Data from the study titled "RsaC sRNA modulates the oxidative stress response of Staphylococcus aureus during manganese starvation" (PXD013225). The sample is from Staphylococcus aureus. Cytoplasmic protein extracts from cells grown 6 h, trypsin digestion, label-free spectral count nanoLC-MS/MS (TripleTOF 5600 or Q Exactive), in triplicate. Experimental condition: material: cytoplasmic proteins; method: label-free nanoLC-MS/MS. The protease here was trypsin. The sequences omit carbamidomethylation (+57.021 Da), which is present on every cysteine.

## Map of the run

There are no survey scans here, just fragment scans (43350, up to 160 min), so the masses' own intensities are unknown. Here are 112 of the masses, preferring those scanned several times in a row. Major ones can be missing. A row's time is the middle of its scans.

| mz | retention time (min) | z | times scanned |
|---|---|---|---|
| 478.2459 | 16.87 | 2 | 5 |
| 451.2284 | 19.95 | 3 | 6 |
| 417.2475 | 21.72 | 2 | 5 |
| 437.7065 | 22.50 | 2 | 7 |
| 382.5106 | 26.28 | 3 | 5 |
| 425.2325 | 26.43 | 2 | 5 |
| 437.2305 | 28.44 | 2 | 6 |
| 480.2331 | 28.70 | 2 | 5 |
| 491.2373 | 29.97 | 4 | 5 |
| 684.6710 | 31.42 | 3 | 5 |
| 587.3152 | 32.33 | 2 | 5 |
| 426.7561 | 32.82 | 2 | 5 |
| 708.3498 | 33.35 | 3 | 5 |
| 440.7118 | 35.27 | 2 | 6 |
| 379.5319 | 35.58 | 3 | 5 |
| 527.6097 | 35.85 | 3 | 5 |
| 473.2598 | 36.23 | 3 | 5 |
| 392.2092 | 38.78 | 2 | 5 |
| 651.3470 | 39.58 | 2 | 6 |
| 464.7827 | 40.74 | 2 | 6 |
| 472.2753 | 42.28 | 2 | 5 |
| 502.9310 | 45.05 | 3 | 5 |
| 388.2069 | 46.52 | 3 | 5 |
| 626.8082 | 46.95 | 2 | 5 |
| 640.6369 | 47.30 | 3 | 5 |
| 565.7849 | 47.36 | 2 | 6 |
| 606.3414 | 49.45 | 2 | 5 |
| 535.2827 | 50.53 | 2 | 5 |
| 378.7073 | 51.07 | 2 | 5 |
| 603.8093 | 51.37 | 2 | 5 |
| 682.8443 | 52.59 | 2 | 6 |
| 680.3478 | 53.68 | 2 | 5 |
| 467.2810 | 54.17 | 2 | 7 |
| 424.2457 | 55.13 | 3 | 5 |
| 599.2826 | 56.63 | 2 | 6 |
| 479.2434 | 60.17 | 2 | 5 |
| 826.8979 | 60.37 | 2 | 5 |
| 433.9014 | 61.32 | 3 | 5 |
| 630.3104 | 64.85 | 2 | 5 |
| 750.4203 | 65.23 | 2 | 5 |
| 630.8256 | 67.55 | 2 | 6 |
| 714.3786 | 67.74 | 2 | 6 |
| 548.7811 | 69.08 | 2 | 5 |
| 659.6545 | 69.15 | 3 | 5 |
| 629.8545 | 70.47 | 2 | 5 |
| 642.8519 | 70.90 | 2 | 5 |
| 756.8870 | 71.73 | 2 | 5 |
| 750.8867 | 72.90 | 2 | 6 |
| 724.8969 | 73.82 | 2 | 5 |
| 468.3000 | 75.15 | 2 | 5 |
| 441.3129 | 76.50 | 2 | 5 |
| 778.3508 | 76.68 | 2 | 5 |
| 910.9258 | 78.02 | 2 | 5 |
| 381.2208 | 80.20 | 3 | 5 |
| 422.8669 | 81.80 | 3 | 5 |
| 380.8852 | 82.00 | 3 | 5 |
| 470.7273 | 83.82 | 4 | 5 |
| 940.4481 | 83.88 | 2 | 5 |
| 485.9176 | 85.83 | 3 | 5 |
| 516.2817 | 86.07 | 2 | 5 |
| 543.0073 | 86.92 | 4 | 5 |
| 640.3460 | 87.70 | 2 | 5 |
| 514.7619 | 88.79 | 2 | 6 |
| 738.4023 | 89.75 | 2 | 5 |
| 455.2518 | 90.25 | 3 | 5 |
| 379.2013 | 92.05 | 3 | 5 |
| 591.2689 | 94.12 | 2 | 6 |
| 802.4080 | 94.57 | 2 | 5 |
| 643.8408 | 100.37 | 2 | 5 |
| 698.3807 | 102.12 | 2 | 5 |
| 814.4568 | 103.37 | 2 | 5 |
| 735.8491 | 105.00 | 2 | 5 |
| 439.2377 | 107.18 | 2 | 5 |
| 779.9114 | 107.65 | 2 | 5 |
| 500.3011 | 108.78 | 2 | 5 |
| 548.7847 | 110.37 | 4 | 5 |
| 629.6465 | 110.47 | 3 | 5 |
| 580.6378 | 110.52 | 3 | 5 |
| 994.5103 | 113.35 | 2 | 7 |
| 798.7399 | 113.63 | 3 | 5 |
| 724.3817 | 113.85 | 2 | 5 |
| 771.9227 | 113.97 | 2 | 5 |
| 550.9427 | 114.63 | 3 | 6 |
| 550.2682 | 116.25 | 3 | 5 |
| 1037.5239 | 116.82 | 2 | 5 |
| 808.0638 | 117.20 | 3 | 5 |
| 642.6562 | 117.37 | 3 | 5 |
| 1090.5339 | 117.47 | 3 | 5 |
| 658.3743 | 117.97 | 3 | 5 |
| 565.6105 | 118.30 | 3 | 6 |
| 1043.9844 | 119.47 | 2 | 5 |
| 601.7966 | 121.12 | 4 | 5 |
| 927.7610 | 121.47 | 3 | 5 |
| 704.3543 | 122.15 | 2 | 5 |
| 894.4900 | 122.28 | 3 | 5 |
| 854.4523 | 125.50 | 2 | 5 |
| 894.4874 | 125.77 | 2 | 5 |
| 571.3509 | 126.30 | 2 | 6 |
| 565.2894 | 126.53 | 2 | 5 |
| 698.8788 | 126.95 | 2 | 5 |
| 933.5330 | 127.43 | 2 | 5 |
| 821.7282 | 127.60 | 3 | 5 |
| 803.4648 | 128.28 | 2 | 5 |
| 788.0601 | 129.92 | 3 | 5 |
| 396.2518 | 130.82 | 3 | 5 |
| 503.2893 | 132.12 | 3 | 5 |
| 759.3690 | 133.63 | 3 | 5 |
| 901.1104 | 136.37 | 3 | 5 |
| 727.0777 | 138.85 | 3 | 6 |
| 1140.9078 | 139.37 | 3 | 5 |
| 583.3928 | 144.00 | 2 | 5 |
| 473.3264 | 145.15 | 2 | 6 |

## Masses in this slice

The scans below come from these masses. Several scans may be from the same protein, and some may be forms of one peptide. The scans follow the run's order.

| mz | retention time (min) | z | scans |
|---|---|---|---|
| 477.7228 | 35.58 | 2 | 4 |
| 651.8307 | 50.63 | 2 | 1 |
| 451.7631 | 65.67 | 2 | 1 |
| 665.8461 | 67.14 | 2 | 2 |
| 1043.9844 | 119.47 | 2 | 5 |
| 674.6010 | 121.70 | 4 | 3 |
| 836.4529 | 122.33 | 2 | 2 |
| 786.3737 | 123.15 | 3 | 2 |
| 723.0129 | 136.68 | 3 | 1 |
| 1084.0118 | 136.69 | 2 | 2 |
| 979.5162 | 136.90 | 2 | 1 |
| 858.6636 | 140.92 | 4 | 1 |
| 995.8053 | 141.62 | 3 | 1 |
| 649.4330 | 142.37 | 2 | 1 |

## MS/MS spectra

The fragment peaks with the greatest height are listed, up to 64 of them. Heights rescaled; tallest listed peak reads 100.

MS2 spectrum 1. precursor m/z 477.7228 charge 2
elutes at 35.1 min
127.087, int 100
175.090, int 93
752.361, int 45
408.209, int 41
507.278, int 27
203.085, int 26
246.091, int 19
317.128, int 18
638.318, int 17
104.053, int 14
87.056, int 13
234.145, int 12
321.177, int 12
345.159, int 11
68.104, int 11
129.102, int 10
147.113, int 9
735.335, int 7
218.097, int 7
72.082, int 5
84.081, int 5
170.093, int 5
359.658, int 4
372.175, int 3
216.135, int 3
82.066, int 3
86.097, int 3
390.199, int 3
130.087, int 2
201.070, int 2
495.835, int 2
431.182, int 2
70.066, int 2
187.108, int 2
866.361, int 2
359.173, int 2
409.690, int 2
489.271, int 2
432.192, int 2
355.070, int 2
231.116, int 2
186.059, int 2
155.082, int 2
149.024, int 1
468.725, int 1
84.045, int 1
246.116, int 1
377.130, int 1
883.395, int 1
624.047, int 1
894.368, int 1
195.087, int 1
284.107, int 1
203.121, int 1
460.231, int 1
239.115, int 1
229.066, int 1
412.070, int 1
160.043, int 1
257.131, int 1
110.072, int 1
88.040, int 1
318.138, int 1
Suggested sequence: AMNMVSSSK
How sure: very strong
Protein: ATP synthase gamma chain (atpG, Q99SF4)
Peaks accounted for: imm V (72.082), imm K-NH3 (84.081), imm N (87.056), imm M (104.053), y1-H2O (129.102), y1-NH3 (130.087), y1 (147.113), a2 (175.090), internal-VS (187.108), b2 (203.085), internal-MV-CO (203.121), y2-H2O (216.135), internal-MN-CO (218.097), internal-MV (231.116), y2 (234.145), internal-MN (246.091), b3 (317.128), y3 (321.177), internal-NMV (345.159), internal-MNM (377.130), y4-H2O (390.199), y4 (408.209), internal-NMVS (432.192), y5-H2O (489.271), y5 (507.278), y6 (638.318), y7-NH3 (735.335), y7 (752.361), y8 (883.395)

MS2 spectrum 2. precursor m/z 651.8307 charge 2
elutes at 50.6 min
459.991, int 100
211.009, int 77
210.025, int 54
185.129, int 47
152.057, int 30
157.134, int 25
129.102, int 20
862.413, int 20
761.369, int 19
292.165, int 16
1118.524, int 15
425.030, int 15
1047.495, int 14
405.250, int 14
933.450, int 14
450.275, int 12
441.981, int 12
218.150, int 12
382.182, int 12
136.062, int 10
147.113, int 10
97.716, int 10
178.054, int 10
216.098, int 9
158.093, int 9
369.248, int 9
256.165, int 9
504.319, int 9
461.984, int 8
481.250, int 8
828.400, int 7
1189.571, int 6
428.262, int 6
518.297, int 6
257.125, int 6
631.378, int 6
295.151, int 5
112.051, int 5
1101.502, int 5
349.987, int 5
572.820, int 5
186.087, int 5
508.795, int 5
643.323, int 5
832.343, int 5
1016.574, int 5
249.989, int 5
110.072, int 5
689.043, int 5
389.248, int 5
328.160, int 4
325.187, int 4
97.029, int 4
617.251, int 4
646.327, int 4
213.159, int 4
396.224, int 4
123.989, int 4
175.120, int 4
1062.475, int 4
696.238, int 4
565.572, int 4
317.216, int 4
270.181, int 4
Suggested sequence: LAANATDEEAVAK
How sure: very strong
Protein: Threonylcarbamoyl-AMP synthase (CV021_10190, A0A7Z1N2I6)
Peaks accounted for: y1-H2O (129.102), y1 (147.113), a2 (157.134), b2 (185.129), y2 (218.150), b3 (256.165), internal-AAN (257.125), y3 (317.216), internal-AANA (328.160), p-NH3++ (643.323), y7 (761.369), y8 (862.413), y9 (933.450), y10 (1047.495), y11-NH3 (1101.502), y11 (1118.524), y12 (1189.571)

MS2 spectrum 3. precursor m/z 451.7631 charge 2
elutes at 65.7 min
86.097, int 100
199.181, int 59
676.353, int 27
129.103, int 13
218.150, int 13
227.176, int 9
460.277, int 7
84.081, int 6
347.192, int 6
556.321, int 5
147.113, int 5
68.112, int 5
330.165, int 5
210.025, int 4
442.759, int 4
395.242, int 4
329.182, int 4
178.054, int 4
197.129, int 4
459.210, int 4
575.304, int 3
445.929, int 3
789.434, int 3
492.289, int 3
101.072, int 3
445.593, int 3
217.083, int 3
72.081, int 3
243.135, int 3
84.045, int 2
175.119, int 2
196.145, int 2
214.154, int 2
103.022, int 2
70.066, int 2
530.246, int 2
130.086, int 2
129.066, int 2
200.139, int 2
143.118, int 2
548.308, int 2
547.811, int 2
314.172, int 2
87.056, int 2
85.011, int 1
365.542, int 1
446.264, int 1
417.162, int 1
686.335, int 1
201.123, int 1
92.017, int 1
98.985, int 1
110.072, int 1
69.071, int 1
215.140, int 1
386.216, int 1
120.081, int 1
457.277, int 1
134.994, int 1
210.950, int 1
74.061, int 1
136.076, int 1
Suggested sequence: LITDIEAK
How sure: very strong
Protein: ATP synthase gamma chain (atpG, Q99SF4)
Peaks accounted for: imm T (74.061), imm E-H2O (84.045), imm K-NH3 (84.081), imm L/I (86.097), y1-H2O (129.103), y1-NH3 (130.086), y1 (147.113), internal-IT-H2O (197.129), a2 (199.181), y2-H2O (200.139), y2-NH3 (201.123), internal-IT (215.140), internal-TD (217.083), y2 (218.150), b2 (227.176), internal-IE (243.135), internal-IEA (314.172), y3-H2O (329.182), y3-NH3 (330.165), y3 (347.192), y7-H2O++ (386.216), p-H2O++ (442.759), internal-TDIE (459.210), y4 (460.277), y5 (575.304), y6 (676.353), y7 (789.434)

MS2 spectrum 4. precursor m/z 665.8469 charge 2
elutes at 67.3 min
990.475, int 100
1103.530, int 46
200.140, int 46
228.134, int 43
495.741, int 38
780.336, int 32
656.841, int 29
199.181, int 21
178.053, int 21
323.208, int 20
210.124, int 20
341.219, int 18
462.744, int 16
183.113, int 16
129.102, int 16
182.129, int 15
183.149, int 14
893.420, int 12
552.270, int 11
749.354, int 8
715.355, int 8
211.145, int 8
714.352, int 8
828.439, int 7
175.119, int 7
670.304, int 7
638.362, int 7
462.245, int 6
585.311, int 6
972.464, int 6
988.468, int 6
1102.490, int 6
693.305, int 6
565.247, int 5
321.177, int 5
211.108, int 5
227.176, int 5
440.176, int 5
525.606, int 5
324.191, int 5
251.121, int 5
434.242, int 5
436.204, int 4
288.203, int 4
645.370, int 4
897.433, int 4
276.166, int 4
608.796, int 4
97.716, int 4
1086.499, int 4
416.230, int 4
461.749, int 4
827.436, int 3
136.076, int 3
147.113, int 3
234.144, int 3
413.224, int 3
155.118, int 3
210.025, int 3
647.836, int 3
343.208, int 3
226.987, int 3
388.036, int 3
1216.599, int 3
Suggested sequence: QVLPLSQEDSSK
How sure: very strong
Protein: ATP synthase gamma chain (atpG, Q99SF4)
Peaks accounted for: y1-H2O (129.102), y1 (147.113), internal-LP-CO (183.149), a2 (200.140), b2-H2O (210.124), b2-NH3 (211.108), internal-LP (211.145), b2 (228.134), y2 (234.144), y3 (321.177), b3-H2O (323.208), b3-NH3 (324.191), b3 (341.219), y4 (436.204), y9++ (495.741), y5 (565.247), p-H2O++ (656.841), internal-PLSQED (670.304), y6 (693.305), y7 (780.336), y8 (893.420), y9-H2O (972.464), y9 (990.475)

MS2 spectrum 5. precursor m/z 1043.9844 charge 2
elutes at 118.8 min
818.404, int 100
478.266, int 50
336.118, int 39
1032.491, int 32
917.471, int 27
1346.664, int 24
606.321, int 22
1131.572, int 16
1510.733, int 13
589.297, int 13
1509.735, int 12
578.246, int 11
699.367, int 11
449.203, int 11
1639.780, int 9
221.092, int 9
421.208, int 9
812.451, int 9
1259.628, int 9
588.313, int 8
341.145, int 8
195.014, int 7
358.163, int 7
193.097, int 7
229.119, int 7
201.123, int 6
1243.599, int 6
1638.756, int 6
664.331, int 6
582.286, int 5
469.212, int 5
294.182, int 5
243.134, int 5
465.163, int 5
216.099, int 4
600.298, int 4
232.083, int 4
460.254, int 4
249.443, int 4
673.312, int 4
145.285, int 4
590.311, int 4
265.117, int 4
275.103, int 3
Suggested sequence: GYDIEYSQVDVPDQPSFK
How sure: very strong
Protein: ATP synthase gamma chain (atpG, Q99SF4)
Peaks accounted for: a2 (193.097), internal-DI-CO (201.123), internal-SQ (216.099), b2 (221.092), internal-DI (229.119), internal-IE (243.134), y2 (294.182), b3 (336.118), internal-PDQ (341.145), internal-DIE (358.163), a4 (421.208), b4 (449.203), y4-H2O (460.254), y4 (478.266), b5 (578.246), y5-H2O (588.313), y5-NH3 (589.297), y5 (606.321), y7 (818.404), y8 (917.471), y9 (1032.491), y10 (1131.572), y11 (1259.628), y12 (1346.664), y13 (1509.735), y13 isotope (1510.733), y14 (1638.756)

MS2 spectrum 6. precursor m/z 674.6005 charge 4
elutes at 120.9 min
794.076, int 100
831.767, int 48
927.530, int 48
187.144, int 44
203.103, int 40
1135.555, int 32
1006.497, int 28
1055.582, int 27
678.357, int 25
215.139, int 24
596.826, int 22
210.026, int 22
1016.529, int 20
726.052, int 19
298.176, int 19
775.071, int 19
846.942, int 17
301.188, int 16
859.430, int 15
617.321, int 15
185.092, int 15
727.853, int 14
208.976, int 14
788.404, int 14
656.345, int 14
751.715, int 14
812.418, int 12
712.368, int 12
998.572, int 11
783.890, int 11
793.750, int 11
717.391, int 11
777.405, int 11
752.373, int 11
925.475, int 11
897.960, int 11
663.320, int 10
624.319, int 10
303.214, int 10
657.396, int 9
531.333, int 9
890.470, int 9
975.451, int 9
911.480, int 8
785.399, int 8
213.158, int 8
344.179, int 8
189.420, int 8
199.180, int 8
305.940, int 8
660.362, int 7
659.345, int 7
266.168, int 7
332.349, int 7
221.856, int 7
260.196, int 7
Suggested sequence: none found

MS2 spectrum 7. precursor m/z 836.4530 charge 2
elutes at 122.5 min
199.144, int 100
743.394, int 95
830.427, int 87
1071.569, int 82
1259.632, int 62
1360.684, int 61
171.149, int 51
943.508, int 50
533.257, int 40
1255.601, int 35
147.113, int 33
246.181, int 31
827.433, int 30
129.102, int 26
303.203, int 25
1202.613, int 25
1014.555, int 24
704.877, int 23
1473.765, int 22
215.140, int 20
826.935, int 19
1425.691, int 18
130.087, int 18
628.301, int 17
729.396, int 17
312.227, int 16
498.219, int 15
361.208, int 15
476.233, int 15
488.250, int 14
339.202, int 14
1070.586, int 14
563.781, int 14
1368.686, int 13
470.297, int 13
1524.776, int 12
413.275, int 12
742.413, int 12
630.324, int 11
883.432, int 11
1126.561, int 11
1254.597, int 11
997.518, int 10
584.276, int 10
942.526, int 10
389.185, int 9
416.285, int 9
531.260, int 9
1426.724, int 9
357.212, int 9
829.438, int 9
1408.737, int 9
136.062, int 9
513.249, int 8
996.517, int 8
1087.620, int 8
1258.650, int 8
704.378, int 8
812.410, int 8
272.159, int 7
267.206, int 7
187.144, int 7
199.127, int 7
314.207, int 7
Suggested sequence: VEKLMQAFWPGPIR
How sure: weak
Protein: a variant or close relative of Threonylcarbamoyl-AMP synthase (CV021_10190, A0A7Z1N2I6), if the peptide is right
Peaks accounted for: b3-H2O (339.202), b3 (357.212), b4 (470.297), b6 (729.396), y8 (943.508), y9 (1071.569), y10 (1202.613)
Probable second peptide in the scan: RPNTDELGLEELGVK, 2+, precursor 835.44. Ions: y1 (147.113), y2 (246.181), y3 (303.203), y4 (416.285), b5 (584.276), b11 (1254.597)

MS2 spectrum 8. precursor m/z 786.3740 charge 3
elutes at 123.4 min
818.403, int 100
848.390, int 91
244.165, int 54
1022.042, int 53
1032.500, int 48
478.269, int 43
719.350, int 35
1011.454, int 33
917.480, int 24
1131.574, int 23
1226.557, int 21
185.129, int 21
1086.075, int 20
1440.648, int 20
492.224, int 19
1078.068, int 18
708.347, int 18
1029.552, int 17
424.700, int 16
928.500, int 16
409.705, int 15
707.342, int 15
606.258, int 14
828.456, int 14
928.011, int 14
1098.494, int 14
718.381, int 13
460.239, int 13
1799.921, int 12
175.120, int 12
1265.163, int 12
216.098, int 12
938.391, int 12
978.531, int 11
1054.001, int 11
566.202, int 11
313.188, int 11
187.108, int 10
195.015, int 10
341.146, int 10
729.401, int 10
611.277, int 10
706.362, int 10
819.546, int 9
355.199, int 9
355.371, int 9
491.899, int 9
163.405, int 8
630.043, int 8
Compared with scan 5, the neutral mass is about 270.15 Da heavier. Shared peaks include that scan's y4, y7, y8, y9 and y10. Shifted by that mass: scan 5's b3 to 606.258 (b5 here), b4 to 719.350 (b6 here), b5 to 848.390 (b7 here).
Suggested sequence: NRGYDIEYSQVDVPDQPSFK
How sure: very strong
Protein: ATP synthase gamma chain (atpG, Q99SF4)
Peaks accounted for: internal-SQ (216.098), internal-PDQ (341.146), y7++ (409.705), b7++ (424.700), y4 (478.269), internal-RGYD (492.224), b5 (606.258), b6 (719.350), y7 (818.403), b7 (848.390), y8 (917.480), b8 (1011.454), y9 (1032.500), b9 (1098.494), y10 (1131.574), b10 (1226.557), b12 (1440.648)

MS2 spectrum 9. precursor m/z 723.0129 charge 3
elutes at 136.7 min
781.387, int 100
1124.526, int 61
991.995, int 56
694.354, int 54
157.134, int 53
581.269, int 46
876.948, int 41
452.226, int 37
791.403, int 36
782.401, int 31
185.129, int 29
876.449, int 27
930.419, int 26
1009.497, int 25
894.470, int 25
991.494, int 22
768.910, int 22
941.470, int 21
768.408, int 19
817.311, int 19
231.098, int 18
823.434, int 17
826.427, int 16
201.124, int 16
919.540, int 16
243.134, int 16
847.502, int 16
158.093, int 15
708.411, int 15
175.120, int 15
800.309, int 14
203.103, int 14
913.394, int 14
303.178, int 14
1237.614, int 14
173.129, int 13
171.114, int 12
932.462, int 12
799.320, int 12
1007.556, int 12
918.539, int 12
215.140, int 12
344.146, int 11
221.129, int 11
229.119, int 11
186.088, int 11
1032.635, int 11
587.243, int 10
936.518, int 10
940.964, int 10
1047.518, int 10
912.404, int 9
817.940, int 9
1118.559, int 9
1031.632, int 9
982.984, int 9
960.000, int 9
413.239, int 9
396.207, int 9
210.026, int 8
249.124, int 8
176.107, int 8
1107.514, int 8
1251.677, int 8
Suggested sequence: NATDNATELIDDLSLEYNR
How sure: very strong
Protein: ATP synthase gamma chain (atpG, Q99SF4)
Peaks accounted for: a2 (158.093), internal-LS-CO (173.129), y1 (175.120), b2 (186.088), internal-LS (201.124), internal-TE-CO (203.103), internal-EL-CO (215.140), internal-ID (229.119), internal-TE (231.098), internal-EL (243.134), internal-IDD (344.146), y3 (452.226), y4 (581.269), b6 (587.243), y5 (694.354), y6 (781.387), b8-H2O (799.320), b8-NH3 (800.309), y7 (894.470), b9-H2O (912.404), b9-NH3 (913.394), b9 (930.419), y8-H2O (991.494), y8 (1009.497), y9 (1124.526), y10 (1237.614)
Probable second peptide in the scan: ALTETDGDIDKAIDYLREK, 3+, precursor 722.70. Ions: b2 (185.129), y5 (708.411), y6 (823.434), y7 (936.518), y8 (1007.556)

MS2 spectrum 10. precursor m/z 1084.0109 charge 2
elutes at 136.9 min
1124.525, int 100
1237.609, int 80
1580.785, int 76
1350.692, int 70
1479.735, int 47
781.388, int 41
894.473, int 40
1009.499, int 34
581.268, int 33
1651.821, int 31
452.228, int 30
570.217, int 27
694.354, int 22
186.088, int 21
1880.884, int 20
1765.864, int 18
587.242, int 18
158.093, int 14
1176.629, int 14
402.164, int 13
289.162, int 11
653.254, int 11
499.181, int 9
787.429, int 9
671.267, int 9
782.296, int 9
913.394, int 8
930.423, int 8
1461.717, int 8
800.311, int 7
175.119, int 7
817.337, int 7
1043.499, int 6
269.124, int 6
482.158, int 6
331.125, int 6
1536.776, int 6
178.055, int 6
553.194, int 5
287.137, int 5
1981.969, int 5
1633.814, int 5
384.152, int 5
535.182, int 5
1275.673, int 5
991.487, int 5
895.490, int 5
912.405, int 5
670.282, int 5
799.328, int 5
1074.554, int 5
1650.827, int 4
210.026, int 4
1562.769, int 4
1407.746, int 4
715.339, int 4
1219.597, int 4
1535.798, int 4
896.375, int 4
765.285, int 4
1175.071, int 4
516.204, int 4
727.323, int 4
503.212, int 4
Same neutral mass as scan 9, at another charge and at about the same time. Shared peaks include scan 9's y3, y4, y5, y6, y7, y8, y9 and y10.
Suggested sequence: NATDNATELIDDLSLEYNR
How sure: very strong
Protein: ATP synthase gamma chain (atpG, Q99SF4)
Peaks accounted for: a2 (158.093), y1 (175.119), b2 (186.088), b3-H2O (269.124), b3 (287.137), y2 (289.162), internal-TDN (331.125), b4-H2O (384.152), b4 (402.164), y3 (452.228), b5-NH3 (499.181), b5 (516.204), b6-NH3 (570.217), y4 (581.268), b6 (587.242), b7-H2O (670.282), b7-NH3 (671.267), y5 (694.354), y6 (781.388), b8-H2O (799.328), b8-NH3 (800.311), b8 (817.337), y7 (894.473), b9-H2O (912.405), b9-NH3 (913.394), b9 (930.423), y8 (1009.499), b10 (1043.499), y9 (1124.525), y10-H2O (1219.597), y10 (1237.609), y11 (1350.692), y12-H2O (1461.717), y12 (1479.735), y13-H2O (1562.769), y13 (1580.785), y14-H2O (1633.814), y14 (1651.821), y15 (1765.864), y16 (1880.884)

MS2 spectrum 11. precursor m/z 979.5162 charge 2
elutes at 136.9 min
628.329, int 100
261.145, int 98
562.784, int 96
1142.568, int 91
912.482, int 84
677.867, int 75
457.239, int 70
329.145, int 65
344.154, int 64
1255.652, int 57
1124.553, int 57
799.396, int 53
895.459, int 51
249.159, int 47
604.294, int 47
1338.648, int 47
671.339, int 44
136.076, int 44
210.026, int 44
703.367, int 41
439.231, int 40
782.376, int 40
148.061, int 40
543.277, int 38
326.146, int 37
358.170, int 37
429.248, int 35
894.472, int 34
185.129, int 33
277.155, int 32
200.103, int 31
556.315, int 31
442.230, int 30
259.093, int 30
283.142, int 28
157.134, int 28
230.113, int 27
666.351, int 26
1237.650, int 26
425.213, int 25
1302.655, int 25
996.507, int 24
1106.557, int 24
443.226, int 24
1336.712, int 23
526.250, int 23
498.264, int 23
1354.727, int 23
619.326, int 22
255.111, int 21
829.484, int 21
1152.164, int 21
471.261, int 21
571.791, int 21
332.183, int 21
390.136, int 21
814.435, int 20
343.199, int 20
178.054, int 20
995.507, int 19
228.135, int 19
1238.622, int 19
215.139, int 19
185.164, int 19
Suggested sequence: QAEITQQITEIVGGSAALE
How sure: strong
Protein: ATP synthase gamma chain (atpG, Q99SF4)
Peaks accounted for: y1 (148.061), internal-AL-CO (157.134), internal-AL (185.129), b2 (200.103), internal-IT (215.139), internal-TQ (230.113), y2 (261.145), b3 (329.145), y3 (332.183), internal-ITQ (343.199), internal-TQQ (358.170), b4 (442.230), b5-NH3 (526.250), b5 (543.277), y7 (604.294), b6 (671.339), y8 (703.367), b7-NH3 (782.376), b7 (799.396), b8-H2O (894.472), b8-NH3 (895.459), b8 (912.482), b9-H2O (995.507), b9-NH3 (996.507), b10-H2O (1124.553), b10 (1142.568), b11-H2O (1237.650), b11-NH3 (1238.622), b11 (1255.652), b12-H2O (1336.712), b12 (1354.727)

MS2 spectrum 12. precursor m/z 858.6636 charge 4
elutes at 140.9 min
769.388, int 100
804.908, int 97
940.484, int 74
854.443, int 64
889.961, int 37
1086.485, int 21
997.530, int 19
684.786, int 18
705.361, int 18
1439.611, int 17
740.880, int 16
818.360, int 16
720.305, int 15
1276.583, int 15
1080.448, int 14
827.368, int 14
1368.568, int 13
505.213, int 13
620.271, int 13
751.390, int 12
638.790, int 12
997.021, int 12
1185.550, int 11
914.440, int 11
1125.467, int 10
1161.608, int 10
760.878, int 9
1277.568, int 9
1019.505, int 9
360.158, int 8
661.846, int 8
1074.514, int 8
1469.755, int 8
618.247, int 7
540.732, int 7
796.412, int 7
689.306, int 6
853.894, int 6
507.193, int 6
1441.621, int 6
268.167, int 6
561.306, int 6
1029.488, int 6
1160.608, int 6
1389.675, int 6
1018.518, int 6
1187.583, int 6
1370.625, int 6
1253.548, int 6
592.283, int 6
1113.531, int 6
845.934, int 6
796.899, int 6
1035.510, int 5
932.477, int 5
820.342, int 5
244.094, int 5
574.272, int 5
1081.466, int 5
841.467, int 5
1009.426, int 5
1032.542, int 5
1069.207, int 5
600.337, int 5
Suggested sequence: [-17.0265]-QFTPYMDKMQDAITAVAGASSNTNHPMLRPR
How sure: very strong
Protein: ATP synthase gamma chain (atpG, Q99SF4)
Peaks accounted for: internal-QD (244.094), b3 (360.158), internal-PYMD (507.193), y9++ (561.306), a5 (592.283), b5 (620.271), y11++ (661.846), b11++ (684.786), y12++ (705.361), b12++ (720.305), y13++ (740.880), y14-NH3++ (760.878), y14++ (769.388), y15++ (804.908), b14-H2O++ (818.360), b14++ (827.368), y16-NH3++ (845.934), b15-H2O++ (853.894), y16++ (854.443), y17++ (889.961), y18++ (940.484), y19++ (997.021), y19++ isotope (997.530), y20++ (1032.542), b9 (1125.467), b10 (1253.548), b11 (1368.568), b12 (1439.611)

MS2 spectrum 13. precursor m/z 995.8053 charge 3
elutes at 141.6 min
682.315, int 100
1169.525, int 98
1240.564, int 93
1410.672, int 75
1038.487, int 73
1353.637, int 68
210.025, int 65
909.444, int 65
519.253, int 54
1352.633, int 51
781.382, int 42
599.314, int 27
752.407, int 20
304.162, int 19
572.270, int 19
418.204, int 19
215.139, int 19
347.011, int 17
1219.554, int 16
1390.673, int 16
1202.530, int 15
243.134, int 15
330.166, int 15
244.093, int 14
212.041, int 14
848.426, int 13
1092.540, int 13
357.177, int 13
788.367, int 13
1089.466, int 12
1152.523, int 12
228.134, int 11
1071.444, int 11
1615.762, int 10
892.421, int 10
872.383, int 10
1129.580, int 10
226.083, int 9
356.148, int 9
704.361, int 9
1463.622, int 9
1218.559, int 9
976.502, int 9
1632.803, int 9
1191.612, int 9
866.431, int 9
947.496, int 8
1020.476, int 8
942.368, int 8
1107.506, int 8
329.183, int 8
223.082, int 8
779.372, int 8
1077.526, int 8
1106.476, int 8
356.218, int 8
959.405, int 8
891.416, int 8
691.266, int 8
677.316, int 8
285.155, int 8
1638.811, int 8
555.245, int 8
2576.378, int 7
Suggested sequence: TLNNEN[+0.9840]GQSFIENLGLAMEQVYTNER
How sure: strong
Protein: Adenine-specific methyltransferase (SAMEA70153168_00157, A0A9N8NRG4)
Peaks accounted for: b2 (215.139), internal-NE-H2O (226.083), internal-LN (228.134), internal-IE (243.134), internal-NE (244.093), internal-NLG (285.155), y2 (304.162), b3 (329.183), internal-IEN (357.177), y3 (418.204), y4 (519.253), b5-NH3 (555.245), b5 (572.270), y5 (682.315), y6 (781.382), b8 (872.383), y7-NH3 (892.421), y7 (909.444), b9-NH3 (942.368), b9 (959.405), y8-H2O (1020.476), y8 (1038.487), b10-NH3 (1089.466), b10 (1106.476), y9 (1169.525), b11-NH3 (1202.530), b11 (1219.554), y10 (1240.564), y11 (1353.637), y12 (1410.672)

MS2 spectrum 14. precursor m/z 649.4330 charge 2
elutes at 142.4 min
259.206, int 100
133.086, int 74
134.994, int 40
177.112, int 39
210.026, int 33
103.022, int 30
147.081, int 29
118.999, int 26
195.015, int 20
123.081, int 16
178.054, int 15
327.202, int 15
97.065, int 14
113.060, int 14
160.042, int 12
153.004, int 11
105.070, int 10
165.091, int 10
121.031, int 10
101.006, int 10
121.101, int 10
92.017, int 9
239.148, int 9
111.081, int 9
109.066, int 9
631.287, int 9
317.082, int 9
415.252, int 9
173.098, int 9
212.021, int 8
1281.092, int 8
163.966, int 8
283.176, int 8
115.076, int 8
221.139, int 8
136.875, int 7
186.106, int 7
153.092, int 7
Suggested sequence: not identified

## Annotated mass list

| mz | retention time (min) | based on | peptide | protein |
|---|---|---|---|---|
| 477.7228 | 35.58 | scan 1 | AMNMVSSSK | atpG |
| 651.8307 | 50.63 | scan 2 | LAANATDEEAVAK | Threonylcarbamoyl-AMP synthase (A0A7Z1N2I6) |
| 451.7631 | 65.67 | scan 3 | LITDIEAK | atpG |
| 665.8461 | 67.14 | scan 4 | QVLPLSQEDSSK | atpG |
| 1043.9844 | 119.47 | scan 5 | GYDIEYSQVDVPDQPSFK | atpG |
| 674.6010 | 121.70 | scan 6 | not assigned | - |
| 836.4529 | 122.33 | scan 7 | VEKLMQAFWPGPIR (only a guess) | a variant or close relative of Threonylcarbamoyl-AMP synthase (A0A7Z1N2I6), if the peptide is right |
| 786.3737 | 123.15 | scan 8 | NRGYDIEYSQVDVPDQPSFK | atpG |
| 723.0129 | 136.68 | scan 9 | NATDNATELIDDLSLEYNR | atpG |
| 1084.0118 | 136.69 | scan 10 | NATDNATELIDDLSLEYNR | atpG |
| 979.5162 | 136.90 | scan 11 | QAEITQQITEIVGGSAALE | atpG |
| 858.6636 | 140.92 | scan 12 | [-17.0265]-QFTPYMDKMQDAITAVAGASSNTNHPMLRPR | atpG |
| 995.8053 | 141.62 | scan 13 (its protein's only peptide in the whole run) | TLNNEN[+0.9840]GQSFIENLGLAMEQVYTNER | Adenine-specific methyltransferase (A0A9N8NRG4) (rests on one peptide) |
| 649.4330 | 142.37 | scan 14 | not assigned | - |

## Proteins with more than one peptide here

- Scans 1, 3, 4, 5, 8, 9, 10, 11 and 12: 8 peptides of ATP synthase gamma chain (atpG, Q99SF4). These scans cover residues 23-31, 41-71, 99-106, 128-147, 187-198, 249-267 and 270-288 of its 288 residues.